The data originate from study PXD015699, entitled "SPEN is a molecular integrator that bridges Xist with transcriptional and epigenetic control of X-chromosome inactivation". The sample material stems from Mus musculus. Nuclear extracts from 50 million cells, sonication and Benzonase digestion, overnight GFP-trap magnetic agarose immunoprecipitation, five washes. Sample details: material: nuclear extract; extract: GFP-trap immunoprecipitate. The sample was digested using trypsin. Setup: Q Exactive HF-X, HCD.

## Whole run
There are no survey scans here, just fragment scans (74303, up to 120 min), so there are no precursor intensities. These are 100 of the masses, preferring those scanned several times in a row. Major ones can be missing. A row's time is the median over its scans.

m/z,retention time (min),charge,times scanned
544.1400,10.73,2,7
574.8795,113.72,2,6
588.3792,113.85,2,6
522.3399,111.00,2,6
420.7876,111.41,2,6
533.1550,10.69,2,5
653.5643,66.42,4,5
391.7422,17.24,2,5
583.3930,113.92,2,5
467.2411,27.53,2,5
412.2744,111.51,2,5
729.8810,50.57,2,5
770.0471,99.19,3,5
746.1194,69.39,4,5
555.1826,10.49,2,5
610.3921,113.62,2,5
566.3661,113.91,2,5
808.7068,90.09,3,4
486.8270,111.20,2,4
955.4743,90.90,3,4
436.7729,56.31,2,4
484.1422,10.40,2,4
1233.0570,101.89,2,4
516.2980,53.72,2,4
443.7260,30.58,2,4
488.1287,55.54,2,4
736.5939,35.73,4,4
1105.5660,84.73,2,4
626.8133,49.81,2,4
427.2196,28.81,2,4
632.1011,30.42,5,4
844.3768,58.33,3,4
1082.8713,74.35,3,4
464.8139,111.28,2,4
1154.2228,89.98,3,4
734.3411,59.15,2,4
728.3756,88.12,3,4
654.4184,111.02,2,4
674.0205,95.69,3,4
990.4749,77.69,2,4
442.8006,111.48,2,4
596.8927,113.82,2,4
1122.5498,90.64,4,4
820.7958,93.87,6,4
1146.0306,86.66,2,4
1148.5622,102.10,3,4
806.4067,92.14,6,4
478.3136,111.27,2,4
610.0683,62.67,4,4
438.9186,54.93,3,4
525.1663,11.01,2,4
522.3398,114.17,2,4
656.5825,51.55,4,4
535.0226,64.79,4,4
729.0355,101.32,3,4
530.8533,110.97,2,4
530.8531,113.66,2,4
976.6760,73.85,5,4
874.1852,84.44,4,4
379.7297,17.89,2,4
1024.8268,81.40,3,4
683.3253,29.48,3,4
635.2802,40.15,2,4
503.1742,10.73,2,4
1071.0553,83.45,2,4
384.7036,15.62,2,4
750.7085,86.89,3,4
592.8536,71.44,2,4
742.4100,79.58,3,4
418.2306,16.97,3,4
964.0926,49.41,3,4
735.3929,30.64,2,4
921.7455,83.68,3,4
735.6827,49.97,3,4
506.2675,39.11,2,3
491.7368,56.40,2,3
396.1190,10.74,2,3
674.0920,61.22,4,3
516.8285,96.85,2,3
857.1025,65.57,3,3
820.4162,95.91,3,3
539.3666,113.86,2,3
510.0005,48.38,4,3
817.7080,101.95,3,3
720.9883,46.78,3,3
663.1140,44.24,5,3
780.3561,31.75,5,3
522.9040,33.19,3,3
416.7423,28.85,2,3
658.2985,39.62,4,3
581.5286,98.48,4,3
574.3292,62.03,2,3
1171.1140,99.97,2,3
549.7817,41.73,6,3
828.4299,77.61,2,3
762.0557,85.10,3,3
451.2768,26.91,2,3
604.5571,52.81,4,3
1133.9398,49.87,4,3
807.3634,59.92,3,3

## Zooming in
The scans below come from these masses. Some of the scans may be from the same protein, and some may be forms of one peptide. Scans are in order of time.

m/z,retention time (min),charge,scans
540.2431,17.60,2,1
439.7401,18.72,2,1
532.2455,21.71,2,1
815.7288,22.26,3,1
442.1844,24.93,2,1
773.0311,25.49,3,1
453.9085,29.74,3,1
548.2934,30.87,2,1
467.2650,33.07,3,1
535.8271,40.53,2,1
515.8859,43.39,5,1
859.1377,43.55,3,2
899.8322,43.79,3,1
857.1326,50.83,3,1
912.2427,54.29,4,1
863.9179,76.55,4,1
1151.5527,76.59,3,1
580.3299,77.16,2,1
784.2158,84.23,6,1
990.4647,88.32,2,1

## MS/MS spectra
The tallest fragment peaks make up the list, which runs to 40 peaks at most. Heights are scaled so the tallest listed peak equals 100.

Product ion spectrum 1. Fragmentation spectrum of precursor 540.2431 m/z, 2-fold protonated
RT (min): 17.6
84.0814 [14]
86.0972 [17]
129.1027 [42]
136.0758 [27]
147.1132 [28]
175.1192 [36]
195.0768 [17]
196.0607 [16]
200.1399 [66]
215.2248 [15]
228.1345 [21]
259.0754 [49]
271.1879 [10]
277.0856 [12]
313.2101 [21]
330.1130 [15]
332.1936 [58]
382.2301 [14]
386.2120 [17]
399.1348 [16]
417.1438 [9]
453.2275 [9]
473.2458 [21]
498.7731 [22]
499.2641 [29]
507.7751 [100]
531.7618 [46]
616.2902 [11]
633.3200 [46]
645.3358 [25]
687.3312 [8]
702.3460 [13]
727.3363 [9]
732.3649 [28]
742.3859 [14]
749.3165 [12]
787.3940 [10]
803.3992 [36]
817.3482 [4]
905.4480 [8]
Candidates, best first:
1. EM[Oxidation]ASATSGPGR [99%]
Ion assignments:
m/z 259.0754: b2-H2O
m/z 803.3992: y9
m/z 175.1192: y1
m/z 732.3649: y8
m/z 645.3358: y7
m/z 473.2458: y5
m/z 386.2120: y4
m/z 330.1130: b3-H2O
m/z 277.0856: b2
m/z 417.1438: b4-H2O

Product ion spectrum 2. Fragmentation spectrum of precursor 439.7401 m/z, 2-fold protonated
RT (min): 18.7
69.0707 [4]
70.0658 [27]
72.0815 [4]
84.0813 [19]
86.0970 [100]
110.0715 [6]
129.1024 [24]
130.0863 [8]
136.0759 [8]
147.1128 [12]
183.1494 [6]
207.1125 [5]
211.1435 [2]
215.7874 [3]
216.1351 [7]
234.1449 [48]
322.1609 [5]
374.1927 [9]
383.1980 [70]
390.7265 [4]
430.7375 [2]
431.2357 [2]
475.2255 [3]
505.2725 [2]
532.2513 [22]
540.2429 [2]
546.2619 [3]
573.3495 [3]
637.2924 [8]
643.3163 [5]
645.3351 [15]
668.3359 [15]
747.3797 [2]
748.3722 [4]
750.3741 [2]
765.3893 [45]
Candidates, best first:
1. IPYRDSK [99%]
Ion assignments:
m/z 86.0970: imm. L/I
m/z 383.1980: y6++
m/z 234.1449: y2
m/z 765.3893: y6
m/z 70.0658: imm. P
m/z 129.1024: y1-H2O
m/z 532.2513: internal-PYRD
m/z 84.0813: imm. K-NH3
m/z 645.3351: b5
m/z 668.3359: y5
m/z 147.1128: y1
m/z 374.1927: y6-H2O++
m/z 136.0759: imm. Y
m/z 130.0863: y1-NH3
m/z 216.1351: y2-H2O
m/z 183.1494: a2
m/z 211.1435: b2
m/z 431.2357: precursor-H2O++ M+1
m/z 747.3797: y6-H2O
m/z 430.7375: precursor-H2O++
m/z 505.2725: y4

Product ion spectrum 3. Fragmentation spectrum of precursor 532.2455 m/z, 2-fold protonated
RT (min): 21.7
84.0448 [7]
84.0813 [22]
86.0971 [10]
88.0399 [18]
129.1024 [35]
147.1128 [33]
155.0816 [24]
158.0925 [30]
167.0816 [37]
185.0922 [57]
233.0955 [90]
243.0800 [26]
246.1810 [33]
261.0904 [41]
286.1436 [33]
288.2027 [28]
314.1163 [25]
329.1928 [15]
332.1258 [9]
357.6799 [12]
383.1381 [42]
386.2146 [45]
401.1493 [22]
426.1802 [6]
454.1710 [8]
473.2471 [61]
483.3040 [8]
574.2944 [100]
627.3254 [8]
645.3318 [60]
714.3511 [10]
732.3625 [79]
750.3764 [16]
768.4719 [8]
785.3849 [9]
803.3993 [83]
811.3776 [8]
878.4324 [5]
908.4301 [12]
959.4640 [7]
Relative to scan 1, the neutral mass is about 16.00 Da lighter. Recurring here: that scan's y4, y5, y7, y8 and y9. Moved by the same mass: that scan's b2 to 261.0904.
Candidates, best first:
1. EMASATSGPGR [99%]
Ion assignments:
m/z 574.2944: y6
m/z 233.0955: a2
m/z 803.3993: y9
m/z 732.3625: y8
m/z 473.2471: y5
m/z 645.3318: y7
m/z 386.2146: y4
m/z 261.0904: b2
m/z 158.0925: y1-NH3
m/z 243.0800: b2-H2O
m/z 314.1163: b3-H2O
m/z 155.0816: internal-GP
m/z 401.1493: b4-H2O
m/z 329.1928: y3
m/z 357.6799: y8-H2O++
m/z 714.3511: y8-H2O
m/z 332.1258: b3
m/z 785.3849: y9-H2O
m/z 627.3254: y7-H2O
m/z 84.0448: imm. E-H2O

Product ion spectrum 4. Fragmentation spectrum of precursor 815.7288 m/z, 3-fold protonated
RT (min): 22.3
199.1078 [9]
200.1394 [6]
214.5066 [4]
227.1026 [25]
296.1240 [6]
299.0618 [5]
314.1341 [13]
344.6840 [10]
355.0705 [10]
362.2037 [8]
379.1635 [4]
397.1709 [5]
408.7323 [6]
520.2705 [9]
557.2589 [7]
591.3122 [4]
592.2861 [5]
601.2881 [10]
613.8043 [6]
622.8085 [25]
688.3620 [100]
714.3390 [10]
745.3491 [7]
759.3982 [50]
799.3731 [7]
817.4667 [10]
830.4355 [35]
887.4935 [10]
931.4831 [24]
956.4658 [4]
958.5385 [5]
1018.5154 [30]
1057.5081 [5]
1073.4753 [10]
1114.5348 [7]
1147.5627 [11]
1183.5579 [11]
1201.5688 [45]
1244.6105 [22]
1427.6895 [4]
Candidates, best first:
1. KAKGPEEESTGSPESTAAPASASQK [99%]
Ion assignments:
m/z 688.3620: y7
m/z 759.3982: y8
m/z 1201.5688: b12
m/z 830.4355: y9
m/z 1018.5154: y11
m/z 227.1026: internal-PE
m/z 622.8085: y13++
m/z 931.4831: y10
m/z 1244.6105: y13
m/z 314.1341: internal-SPE
m/z 1147.5627: y12
m/z 1183.5579: b12-H2O
m/z 344.6840: y7++
m/z 714.3390: b14++
m/z 601.2881: b12++
m/z 199.1078: internal-PE-CO
m/z 520.2705: y5
m/z 362.2037: y3
m/z 799.3731: b16-H2O++
m/z 1114.5348: b11
m/z 557.2589: internal-PESTAA
m/z 200.1394: b2
m/z 296.1240: internal-SPE-H2O
m/z 613.8043: y13-H2O++
m/z 1057.5081: b10
m/z 592.2861: b12-H2O++
m/z 956.4658: b9
m/z 591.3122: y6

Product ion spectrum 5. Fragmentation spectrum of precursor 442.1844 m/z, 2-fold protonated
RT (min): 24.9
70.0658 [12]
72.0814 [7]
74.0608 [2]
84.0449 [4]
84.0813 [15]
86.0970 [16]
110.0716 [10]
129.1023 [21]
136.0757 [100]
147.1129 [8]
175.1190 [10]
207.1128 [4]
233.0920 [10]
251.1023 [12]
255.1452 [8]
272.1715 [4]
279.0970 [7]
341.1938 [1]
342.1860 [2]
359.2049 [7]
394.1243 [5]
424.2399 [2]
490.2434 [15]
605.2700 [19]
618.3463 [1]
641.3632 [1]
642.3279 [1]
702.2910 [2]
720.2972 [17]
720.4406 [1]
Candidates, best first:
1. YDPTCER [90%]
Ion assignments:
m/z 136.0757: imm. Y
m/z 605.2700: y5
m/z 720.2972: y6
m/z 70.0658: imm. P
m/z 251.1023: a2
m/z 175.1190: y1
m/z 279.0970: b2
m/z 84.0449: imm. E-H2O
m/z 74.0608: imm. T
m/z 702.2910: y6-H2O

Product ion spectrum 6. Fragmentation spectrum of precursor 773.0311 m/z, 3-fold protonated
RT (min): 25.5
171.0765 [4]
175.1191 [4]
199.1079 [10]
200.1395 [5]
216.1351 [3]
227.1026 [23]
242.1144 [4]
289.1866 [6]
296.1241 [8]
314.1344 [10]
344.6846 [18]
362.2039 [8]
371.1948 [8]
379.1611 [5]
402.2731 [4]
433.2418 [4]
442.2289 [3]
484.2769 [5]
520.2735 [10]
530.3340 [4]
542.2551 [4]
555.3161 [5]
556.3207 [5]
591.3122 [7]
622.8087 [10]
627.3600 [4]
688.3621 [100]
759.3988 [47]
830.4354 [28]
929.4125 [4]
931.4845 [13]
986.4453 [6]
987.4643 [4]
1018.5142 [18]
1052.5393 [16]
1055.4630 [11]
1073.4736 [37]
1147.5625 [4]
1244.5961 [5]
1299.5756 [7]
Against scan 4, the neutral mass is about 128.09 Da lighter. The peaks in common include that scan's y7, y7++, y8, y9, y10, y11, y12 and y13++. Shifted by that mass: that scan's b10 to 929.4125 (b9 here), b11 to 986.4453 (b10 here), b12 to 1073.4736 (b11 here).
Candidates, best first:
1. AKGPEEESTGSPESTAAPASASQK [99%]
Ion assignments:
m/z 688.3621: y7
m/z 759.3988: y8
m/z 1073.4736: b11
m/z 830.4354: y9
m/z 227.1026: internal-PE
m/z 344.6846: y7++
m/z 1018.5142: y11
m/z 931.4845: y10
m/z 1055.4630: b11-H2O
m/z 199.1079: internal-PE-CO
m/z 520.2735: y5
m/z 314.1344: internal-SPE
m/z 622.8087: y13++
m/z 362.2039: y3
m/z 371.1948: y8-H2O++
m/z 296.1241: internal-SPE-H2O
m/z 1299.5756: b13
m/z 591.3122: y6
m/z 986.4453: b10
m/z 200.1395: b2
m/z 433.2418: y4
m/z 1147.5625: y12
m/z 929.4125: b9
m/z 242.1144: internal-GSP
m/z 542.2551: internal-PASASQ

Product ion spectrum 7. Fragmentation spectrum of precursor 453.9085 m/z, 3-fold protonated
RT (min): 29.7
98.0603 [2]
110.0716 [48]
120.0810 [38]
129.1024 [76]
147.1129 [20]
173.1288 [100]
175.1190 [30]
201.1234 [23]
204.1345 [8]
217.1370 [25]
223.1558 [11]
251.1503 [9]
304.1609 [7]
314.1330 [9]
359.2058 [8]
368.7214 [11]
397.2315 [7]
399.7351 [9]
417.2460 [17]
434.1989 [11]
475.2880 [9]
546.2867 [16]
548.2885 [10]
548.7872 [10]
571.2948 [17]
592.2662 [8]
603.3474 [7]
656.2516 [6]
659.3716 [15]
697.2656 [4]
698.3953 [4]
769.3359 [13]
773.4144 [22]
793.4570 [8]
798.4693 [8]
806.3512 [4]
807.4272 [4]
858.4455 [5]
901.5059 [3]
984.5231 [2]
Candidates, best first:
1. TVEEKNLEIER [99%]
Ion assignments:
m/z 173.1288: a2
m/z 175.1190: y1
m/z 201.1234: b2
m/z 773.4144: y6
m/z 571.2948: y9-H2O++
m/z 417.2460: y3
m/z 546.2867: y4
m/z 659.3716: y5
m/z 304.1609: y2
m/z 901.5059: y7

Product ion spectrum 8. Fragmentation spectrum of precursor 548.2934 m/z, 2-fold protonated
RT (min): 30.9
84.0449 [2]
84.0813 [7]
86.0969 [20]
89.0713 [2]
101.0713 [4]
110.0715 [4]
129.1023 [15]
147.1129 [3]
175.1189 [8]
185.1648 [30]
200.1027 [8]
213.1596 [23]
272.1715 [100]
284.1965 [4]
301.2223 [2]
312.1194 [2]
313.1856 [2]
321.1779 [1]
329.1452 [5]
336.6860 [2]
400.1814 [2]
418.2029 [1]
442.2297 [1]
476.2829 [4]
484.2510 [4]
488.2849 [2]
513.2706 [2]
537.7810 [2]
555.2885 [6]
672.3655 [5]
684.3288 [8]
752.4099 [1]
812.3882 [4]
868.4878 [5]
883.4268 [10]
Candidates, best first:
1. VLAQEAPDPR [99%]
Ion assignments:
m/z 272.1715: y2
m/z 185.1648: a2
m/z 213.1596: b2
m/z 86.0969: imm. L/I
m/z 883.4268: y8
m/z 684.3288: y6
m/z 175.1189: y1
m/z 200.1027: internal-AQ
m/z 555.2885: y5
m/z 329.1452: internal-AQE
m/z 101.0713: imm. Q
m/z 484.2510: y4
m/z 812.3882: y7
m/z 284.1965: b3
m/z 400.1814: internal-AQEA
m/z 84.0449: imm. E-H2O
m/z 313.1856: internal-LAQ
m/z 442.2297: internal-LAQE

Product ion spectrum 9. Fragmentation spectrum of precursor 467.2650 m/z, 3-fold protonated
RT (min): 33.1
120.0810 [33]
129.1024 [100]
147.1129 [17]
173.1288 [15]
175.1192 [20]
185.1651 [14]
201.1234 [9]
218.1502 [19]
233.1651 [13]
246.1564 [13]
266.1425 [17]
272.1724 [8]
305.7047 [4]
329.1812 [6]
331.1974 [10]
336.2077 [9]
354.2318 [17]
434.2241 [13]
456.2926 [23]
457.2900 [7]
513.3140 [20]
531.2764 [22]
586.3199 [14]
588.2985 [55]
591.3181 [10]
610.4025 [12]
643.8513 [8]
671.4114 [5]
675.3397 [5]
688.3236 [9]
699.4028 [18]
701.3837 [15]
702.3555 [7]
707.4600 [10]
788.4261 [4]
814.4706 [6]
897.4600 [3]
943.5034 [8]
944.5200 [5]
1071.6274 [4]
Candidates, best first:
1. LSQKELLGPSEAK [99%]
Ion assignments:
m/z 129.1024: y1-H2O
m/z 588.2985: y6
m/z 531.2764: y5
m/z 218.1502: y2
m/z 699.4028: b6
m/z 266.1425: y5++
m/z 147.1129: y1
m/z 173.1288: a2
m/z 701.3837: y7
m/z 586.3199: b5
m/z 434.2241: y4
m/z 201.1234: b2
m/z 643.8513: y12++
m/z 943.5034: y9
m/z 329.1812: b3
m/z 814.4706: y8
m/z 671.4114: a6

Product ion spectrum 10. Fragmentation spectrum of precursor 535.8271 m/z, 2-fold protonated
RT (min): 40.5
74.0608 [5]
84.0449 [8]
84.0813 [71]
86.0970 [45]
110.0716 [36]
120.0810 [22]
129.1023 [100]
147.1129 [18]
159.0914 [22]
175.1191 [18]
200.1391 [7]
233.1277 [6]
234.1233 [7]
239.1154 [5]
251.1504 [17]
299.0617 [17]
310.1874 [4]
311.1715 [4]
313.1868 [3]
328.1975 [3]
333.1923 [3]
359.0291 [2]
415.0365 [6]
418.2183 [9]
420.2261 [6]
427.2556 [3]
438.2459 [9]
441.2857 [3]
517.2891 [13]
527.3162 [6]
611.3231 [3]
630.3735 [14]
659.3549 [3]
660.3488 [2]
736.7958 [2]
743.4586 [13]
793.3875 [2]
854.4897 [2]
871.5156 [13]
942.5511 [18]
Candidates, best first:
1. KAQLIVGWR [99%]
Ion assignments:
m/z 84.0813: imm. K-NH3
m/z 86.0970: imm. L/I
m/z 159.0914: imm. W
m/z 175.1191: y1
m/z 942.5511: y8
m/z 630.3735: y5
m/z 743.4586: y6
m/z 871.5156: y7
m/z 517.2891: y4
m/z 418.2183: y3
m/z 84.0449: imm. Q-NH3
m/z 200.1391: b2
m/z 527.3162: precursor-NH3++
m/z 310.1874: b3-H2O
m/z 311.1715: b3-NH3
m/z 328.1975: b3
m/z 313.1868: internal-AQL
m/z 441.2857: b4
m/z 854.4897: y7-NH3

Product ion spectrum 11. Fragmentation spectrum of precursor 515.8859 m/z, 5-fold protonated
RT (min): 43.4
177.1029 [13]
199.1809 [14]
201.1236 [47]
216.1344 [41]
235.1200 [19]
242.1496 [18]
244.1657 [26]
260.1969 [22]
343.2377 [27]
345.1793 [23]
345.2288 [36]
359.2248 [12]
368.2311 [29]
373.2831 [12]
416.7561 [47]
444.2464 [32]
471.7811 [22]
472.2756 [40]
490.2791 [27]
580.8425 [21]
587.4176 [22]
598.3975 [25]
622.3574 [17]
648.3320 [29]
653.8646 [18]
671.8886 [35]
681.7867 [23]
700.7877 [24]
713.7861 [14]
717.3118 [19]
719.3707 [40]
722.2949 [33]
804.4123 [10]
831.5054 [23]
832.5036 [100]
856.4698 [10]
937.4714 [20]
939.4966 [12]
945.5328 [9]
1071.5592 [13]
Candidates, best first:
1. SKEVINRPFTNESLQPHALAPVK [90%]
Ion assignments:
m/z 832.5036: y8
m/z 416.7561: y8++
m/z 216.1344: b2
m/z 472.2756: y9-NH3++
m/z 444.2464: b4
m/z 368.2311: y7++
m/z 490.2791: internal-PHALA
m/z 343.2377: y3
m/z 598.3975: y6
m/z 345.1793: b3
m/z 580.8425: y11++

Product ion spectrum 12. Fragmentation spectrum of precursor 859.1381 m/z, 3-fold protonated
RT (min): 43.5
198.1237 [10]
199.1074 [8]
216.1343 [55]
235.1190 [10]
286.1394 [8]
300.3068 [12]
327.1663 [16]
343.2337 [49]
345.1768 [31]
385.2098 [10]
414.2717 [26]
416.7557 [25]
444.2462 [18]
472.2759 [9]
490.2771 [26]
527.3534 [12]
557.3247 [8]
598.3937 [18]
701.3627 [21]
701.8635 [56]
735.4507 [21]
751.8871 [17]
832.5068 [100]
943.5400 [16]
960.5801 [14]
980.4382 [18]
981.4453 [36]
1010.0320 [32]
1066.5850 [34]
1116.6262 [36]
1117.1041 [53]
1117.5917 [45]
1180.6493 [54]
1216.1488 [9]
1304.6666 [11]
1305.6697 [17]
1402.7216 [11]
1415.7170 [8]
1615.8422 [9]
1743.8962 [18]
The same neutral mass as scan 11, in a different charge state and at about the same time. The peaks in common include scan 11's b2, b3, b4, y3, y6, y8 and y8++.
Candidates, best first:
1. SKEVINRPFTNESLQPHALAPVK [99%]
Ion assignments:
m/z 832.5068: y8
m/z 216.1343: b2
m/z 1180.6493: y21++
m/z 1117.1041: b20++
m/z 343.2337: y3
m/z 1066.5850: y19++
m/z 1010.0320: y18++
m/z 345.1768: b3
m/z 490.2771: internal-PHALA
m/z 414.2717: y4
m/z 416.7557: y8++
m/z 735.4507: y7
m/z 598.3937: y6
m/z 1743.8962: b15
m/z 444.2462: b4
m/z 751.8871: b13++
m/z 327.1663: b3-H2O
m/z 943.5400: y9-NH3
m/z 527.3534: y5
m/z 198.1237: b2-H2O
m/z 235.1190: internal-PH
m/z 1615.8422: b14
m/z 472.2759: y9-NH3++
m/z 557.3247: b5
m/z 1415.7170: b12
m/z 199.1074: b2-NH3

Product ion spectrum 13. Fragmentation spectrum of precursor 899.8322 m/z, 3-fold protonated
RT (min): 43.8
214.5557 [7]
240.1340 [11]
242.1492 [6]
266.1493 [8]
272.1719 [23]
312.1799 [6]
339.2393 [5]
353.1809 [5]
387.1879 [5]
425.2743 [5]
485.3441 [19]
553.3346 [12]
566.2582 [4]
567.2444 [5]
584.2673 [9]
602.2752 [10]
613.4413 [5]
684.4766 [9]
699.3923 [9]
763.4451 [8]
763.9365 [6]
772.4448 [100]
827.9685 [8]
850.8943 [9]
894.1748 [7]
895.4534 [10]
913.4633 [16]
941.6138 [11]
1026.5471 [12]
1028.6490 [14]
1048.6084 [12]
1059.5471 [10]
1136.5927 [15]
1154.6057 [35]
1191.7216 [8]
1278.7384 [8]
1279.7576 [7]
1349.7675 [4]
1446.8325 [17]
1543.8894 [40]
Candidates, best first:
1. EKENTPTILQPPASYSGTVAKPLKK [99%]
Ion assignments:
m/z 772.4448: y15++
m/z 1543.8894: y15
m/z 1154.6057: b10
m/z 485.3441: y4
m/z 1446.8325: y14
m/z 913.4633: b8
m/z 1136.5927: b10-H2O
m/z 1028.6490: y10
m/z 1026.5471: b9
m/z 1048.6084: y20++
m/z 553.3346: internal-PTILQ
m/z 941.6138: y9
m/z 240.1340: b2-H2O
m/z 602.2752: b5
m/z 895.4534: b8-H2O
m/z 584.2673: b5-H2O
m/z 684.4766: y6
m/z 266.1493: internal-PPA
m/z 1278.7384: y12
m/z 763.4451: y15-H2O++
m/z 1191.7216: y11
m/z 827.9685: y16-NH3++
m/z 763.9365: y15-NH3++
m/z 242.1492: internal-LQ
m/z 387.1879: b3
m/z 353.1809: internal-PPAS
m/z 339.2393: internal-KPL
m/z 425.2743: internal-PTIL
m/z 613.4413: y5
m/z 1349.7675: y13

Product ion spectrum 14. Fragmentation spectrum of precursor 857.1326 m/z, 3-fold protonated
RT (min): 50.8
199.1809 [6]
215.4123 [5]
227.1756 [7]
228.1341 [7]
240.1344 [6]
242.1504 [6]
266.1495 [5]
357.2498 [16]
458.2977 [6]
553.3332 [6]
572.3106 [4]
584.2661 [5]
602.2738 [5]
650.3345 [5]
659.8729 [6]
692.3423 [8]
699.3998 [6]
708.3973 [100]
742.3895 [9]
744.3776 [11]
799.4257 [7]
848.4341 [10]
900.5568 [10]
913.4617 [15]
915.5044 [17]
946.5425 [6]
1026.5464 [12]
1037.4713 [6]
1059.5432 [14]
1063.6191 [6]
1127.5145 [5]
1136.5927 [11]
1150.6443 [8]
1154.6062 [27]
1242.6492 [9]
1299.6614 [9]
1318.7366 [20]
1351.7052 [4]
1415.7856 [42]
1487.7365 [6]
Relative to scan 13, this peptide measures about 128.10 Da lighter. Shared peaks include scan 13's b5, b8, b9 and b10. Moved by the same mass: that scan's y4 to 357.2498 (y3 here), y10 to 900.5568 (y9 here), y11 to 1063.6191 (y10 here), y12 to 1150.6443 (y11 here), y14 to 1318.7366 (y13 here).
Candidates, best first:
1. EKENTPTILQPPASYSGTVAKPLK [90%]
Ion assignments:
m/z 708.3973: y14++
m/z 1415.7856: y14
m/z 1154.6062: b10
m/z 1318.7366: y13
m/z 357.2498: y3
m/z 913.4617: b8
m/z 1026.5464: b9
m/z 1136.5927: b10-H2O
m/z 900.5568: y9
m/z 1150.6443: y11
m/z 227.1756: internal-IL
m/z 659.8729: y13++
m/z 199.1809: internal-IL-CO
m/z 1063.6191: y10
m/z 240.1344: b2-H2O
m/z 553.3332: internal-PTILQ
m/z 699.3998: y14-H2O++
m/z 242.1504: internal-LQ
m/z 602.2738: b5
m/z 584.2661: b5-H2O
m/z 266.1495: internal-PPA

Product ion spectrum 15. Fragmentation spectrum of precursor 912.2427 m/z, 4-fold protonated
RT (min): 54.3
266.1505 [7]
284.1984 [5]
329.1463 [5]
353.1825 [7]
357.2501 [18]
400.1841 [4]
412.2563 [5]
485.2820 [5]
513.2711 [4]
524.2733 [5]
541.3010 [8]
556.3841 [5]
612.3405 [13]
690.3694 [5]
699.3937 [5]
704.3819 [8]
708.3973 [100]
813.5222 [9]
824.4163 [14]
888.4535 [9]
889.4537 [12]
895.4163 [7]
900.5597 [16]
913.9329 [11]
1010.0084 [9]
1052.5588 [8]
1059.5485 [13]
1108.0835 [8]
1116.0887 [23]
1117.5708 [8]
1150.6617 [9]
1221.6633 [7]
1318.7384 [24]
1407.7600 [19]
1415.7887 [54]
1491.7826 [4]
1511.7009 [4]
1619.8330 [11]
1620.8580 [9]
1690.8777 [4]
Relative to scan 14, this peptide measures about 1076.57 Da heavier. The peaks in common include that scan's y3, y9, y11, y13, y14 and y14++.
Candidates, best first:
1. VLAQEAPDPREKENTPTILQPPASYSGTVAKPLK [90%]
Ion assignments:
m/z 708.3973: y14++
m/z 1415.7887: y14
m/z 1318.7384: y13
m/z 1116.0887: b20++
m/z 357.2501: y3
m/z 900.5597: y9
m/z 824.4163: b8
m/z 612.3405: b6
m/z 1059.5485: b10-H2O
m/z 1150.6617: y11
m/z 813.5222: y8
m/z 888.4535: b16++
m/z 541.3010: b5
m/z 353.1825: internal-PPAS
m/z 266.1505: internal-PPA
m/z 556.3841: y5
m/z 329.1463: internal-AQE
m/z 524.2733: b5-NH3
m/z 699.3937: y14-H2O++
m/z 284.1984: b3
m/z 412.2563: b4
m/z 400.1841: internal-AQEA

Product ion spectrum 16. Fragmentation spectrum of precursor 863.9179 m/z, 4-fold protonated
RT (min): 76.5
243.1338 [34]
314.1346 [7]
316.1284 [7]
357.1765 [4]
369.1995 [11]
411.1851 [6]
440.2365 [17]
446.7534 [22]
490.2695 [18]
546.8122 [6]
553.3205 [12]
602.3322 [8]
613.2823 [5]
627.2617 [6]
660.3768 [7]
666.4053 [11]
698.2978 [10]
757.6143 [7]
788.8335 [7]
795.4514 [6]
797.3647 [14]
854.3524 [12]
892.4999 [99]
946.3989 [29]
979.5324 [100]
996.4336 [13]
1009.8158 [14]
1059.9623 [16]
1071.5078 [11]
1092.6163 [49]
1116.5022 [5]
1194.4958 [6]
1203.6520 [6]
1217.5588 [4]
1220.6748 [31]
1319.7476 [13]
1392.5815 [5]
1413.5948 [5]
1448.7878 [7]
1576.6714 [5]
Candidates, best first:
1. LEPSPESEAVEKDEDYWEVQISPELLAHGR [90%]
Ion assignments:
m/z 979.5324: y9
m/z 892.4999: y8
m/z 1092.6163: y10
m/z 243.1338: b2
m/z 1220.6748: y11
m/z 446.7534: y8++
m/z 490.2695: y9++
m/z 440.2365: y4
m/z 1319.7476: y12
m/z 553.3205: y5
m/z 666.4053: y6
m/z 369.1995: y3
m/z 602.3322: y11-NH3++
m/z 660.3768: y12++
m/z 314.1346: internal-EPS
m/z 1448.7878: y13
m/z 316.1284: internal-WE
m/z 411.1851: internal-EPSP
m/z 1203.6520: y11-NH3
m/z 546.8122: y10++
m/z 627.2617: internal-PSPESE
m/z 795.4514: y7
m/z 613.2823: internal-PESEAV
m/z 357.1765: internal-EVQ

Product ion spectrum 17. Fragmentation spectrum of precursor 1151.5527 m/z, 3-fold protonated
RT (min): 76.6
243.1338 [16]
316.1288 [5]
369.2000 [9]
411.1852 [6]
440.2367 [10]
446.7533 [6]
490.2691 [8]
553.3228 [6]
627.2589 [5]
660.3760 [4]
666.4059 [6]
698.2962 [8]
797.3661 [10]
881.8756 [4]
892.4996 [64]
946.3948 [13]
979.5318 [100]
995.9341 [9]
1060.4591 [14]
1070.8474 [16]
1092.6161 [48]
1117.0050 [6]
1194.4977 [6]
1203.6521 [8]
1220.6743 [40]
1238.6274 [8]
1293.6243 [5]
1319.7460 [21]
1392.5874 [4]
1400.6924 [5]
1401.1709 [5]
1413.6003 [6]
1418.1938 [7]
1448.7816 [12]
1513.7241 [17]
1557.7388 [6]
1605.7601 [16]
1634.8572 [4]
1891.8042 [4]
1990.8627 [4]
Same neutral mass as scan 16, at another charge and at about the same time. The peaks in common include scan 16's y8++, y9, y9++, y10, y11, y12, y12++ and y13.
Candidates, best first:
1. LEPSPESEAVEKDEDYWEVQISPELLAHGR [90%]
Ion assignments:
m/z 979.5318: y9
m/z 892.4996: y8
m/z 1092.6161: y10
m/z 1220.6743: y11
m/z 1319.7460: y12
m/z 1513.7241: y26++
m/z 1605.7601: y28++
m/z 243.1338: b2
m/z 1070.8474: y28+++
m/z 1448.7816: y13
m/z 440.2367: y4
m/z 369.2000: y3
m/z 490.2691: y9++
m/z 1203.6521: y11-NH3
m/z 411.1852: internal-EPSP
m/z 1117.0050: b19++
m/z 553.3228: y5
m/z 666.4059: y6
m/z 446.7533: y8++
m/z 627.2589: internal-PSPESE
m/z 316.1288: internal-WE
m/z 660.3760: y12++
m/z 1634.8572: y14

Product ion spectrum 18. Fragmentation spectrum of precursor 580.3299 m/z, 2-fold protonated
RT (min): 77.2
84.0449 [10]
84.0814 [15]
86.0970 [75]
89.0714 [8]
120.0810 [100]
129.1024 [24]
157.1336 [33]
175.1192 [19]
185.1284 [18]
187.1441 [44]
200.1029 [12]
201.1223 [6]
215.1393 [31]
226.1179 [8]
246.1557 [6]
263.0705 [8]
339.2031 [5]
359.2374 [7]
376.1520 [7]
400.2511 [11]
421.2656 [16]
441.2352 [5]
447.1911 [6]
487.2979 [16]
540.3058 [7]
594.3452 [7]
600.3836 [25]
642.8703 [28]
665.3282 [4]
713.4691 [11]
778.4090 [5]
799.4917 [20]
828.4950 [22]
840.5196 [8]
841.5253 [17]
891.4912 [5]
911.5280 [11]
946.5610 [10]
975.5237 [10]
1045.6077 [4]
Candidates, best first:
1. ALM[Oxidation]DLLQLAR [99%]
Ion assignments:
m/z 86.0970: imm. L/I
m/z 157.1336: a2
m/z 600.3836: y5
m/z 828.4950: y7
m/z 175.1192: y1
m/z 185.1284: b2
m/z 487.2979: y4
m/z 911.5280: y8-CH4SO
m/z 713.4691: y6
m/z 975.5237: y8
m/z 84.0449: imm. Q-NH3
m/z 359.2374: y3
m/z 376.1520: internal-LM[Oxidation]D
m/z 246.1557: y2
m/z 447.1911: b4

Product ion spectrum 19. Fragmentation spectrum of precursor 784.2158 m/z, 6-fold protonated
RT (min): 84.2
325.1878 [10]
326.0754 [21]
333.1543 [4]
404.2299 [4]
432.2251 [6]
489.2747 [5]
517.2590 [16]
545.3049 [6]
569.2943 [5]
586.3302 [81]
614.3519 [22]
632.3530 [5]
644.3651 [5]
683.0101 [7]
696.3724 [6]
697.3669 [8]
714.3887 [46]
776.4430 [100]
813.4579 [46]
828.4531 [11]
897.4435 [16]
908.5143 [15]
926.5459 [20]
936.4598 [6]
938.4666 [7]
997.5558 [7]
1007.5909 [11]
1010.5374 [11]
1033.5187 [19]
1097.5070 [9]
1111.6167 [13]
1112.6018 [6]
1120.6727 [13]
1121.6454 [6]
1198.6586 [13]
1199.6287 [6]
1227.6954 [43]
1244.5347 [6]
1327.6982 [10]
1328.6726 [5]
Candidates, best first: unassigned

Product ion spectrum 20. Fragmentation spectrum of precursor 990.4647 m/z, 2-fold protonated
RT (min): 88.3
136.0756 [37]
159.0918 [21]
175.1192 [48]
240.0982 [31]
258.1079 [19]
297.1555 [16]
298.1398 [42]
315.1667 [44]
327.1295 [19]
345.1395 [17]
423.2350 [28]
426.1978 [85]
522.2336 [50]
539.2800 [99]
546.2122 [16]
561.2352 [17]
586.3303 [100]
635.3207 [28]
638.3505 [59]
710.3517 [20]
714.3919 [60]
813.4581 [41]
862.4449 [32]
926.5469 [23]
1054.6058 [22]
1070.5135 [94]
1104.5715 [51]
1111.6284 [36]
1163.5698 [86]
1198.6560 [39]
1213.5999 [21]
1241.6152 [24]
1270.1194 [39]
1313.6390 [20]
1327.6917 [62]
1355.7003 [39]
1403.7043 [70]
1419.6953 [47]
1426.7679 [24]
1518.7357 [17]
Candidates, best first:
1. LSNMDPAM[Oxidation]LENLLSMER [90%]
Ion assignments:
m/z 1104.5715: y9
m/z 522.2336: y4
m/z 175.1192: y1
m/z 1419.6953: y12
m/z 315.1667: b3
m/z 298.1398: b3-NH3
m/z 1355.7003: y12-CH4SO
m/z 862.4449: y7
m/z 635.3207: y5
m/z 710.3517: y12++
m/z 561.2352: b5
m/z 297.1555: b3-H2O

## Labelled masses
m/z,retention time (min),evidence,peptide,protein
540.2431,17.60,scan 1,EM[Oxidation]ASATSGPGR,Kif22
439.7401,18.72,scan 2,IPYRDSK,Kif22 (or a close relative)
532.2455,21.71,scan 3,EMASATSGPGR,Kif22
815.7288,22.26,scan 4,KAKGPEEESTGSPESTAAPASASQK,Kif22
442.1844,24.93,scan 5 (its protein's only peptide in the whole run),YDPTCER,C8a (rests on one peptide)
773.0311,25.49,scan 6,AKGPEEESTGSPESTAAPASASQK,Kif22
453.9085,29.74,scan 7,TVEEKNLEIER,Kif22
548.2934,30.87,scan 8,VLAQEAPDPR,Kif22
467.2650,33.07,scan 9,LSQKELLGPSEAK,Kif22
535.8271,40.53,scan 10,KAQLIVGWR,Kif22
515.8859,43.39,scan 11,SKEVINRPFTNESLQPHALAPVK,Kif22
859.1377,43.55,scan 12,SKEVINRPFTNESLQPHALAPVK,Kif22
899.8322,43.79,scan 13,EKENTPTILQPPASYSGTVAKPLKK,Kif22
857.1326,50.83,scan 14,EKENTPTILQPPASYSGTVAKPLK,Kif22
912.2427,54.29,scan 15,VLAQEAPDPREKENTPTILQPPASYSGTVAKPLK,Kif22
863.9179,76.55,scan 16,LEPSPESEAVEKDEDYWEVQISPELLAHGR,Kif22
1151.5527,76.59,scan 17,LEPSPESEAVEKDEDYWEVQISPELLAHGR,Kif22
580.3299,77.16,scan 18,ALM[Oxidation]DLLQLAR,Kif22
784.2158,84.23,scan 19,unlabelled,-
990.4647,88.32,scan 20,LSNMDPAM[Oxidation]LENLLSMER,Kif22

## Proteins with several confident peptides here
- Scans 1, 2, 3, 4, 6, 7, 8, 9, 10, 11, 12, 13, 14, 15, 16, 17, 18 and 20: 15 peptides of Kinesin-like protein KIF22 (Kif22, Q3V300). These scans cover residues 13-23, 145-154, 313-319, 360-420, 427-443, 469-479, 491-525, 555-584 and 609-617 of its 660 residues. 1 of the peptides could also come from a close relative.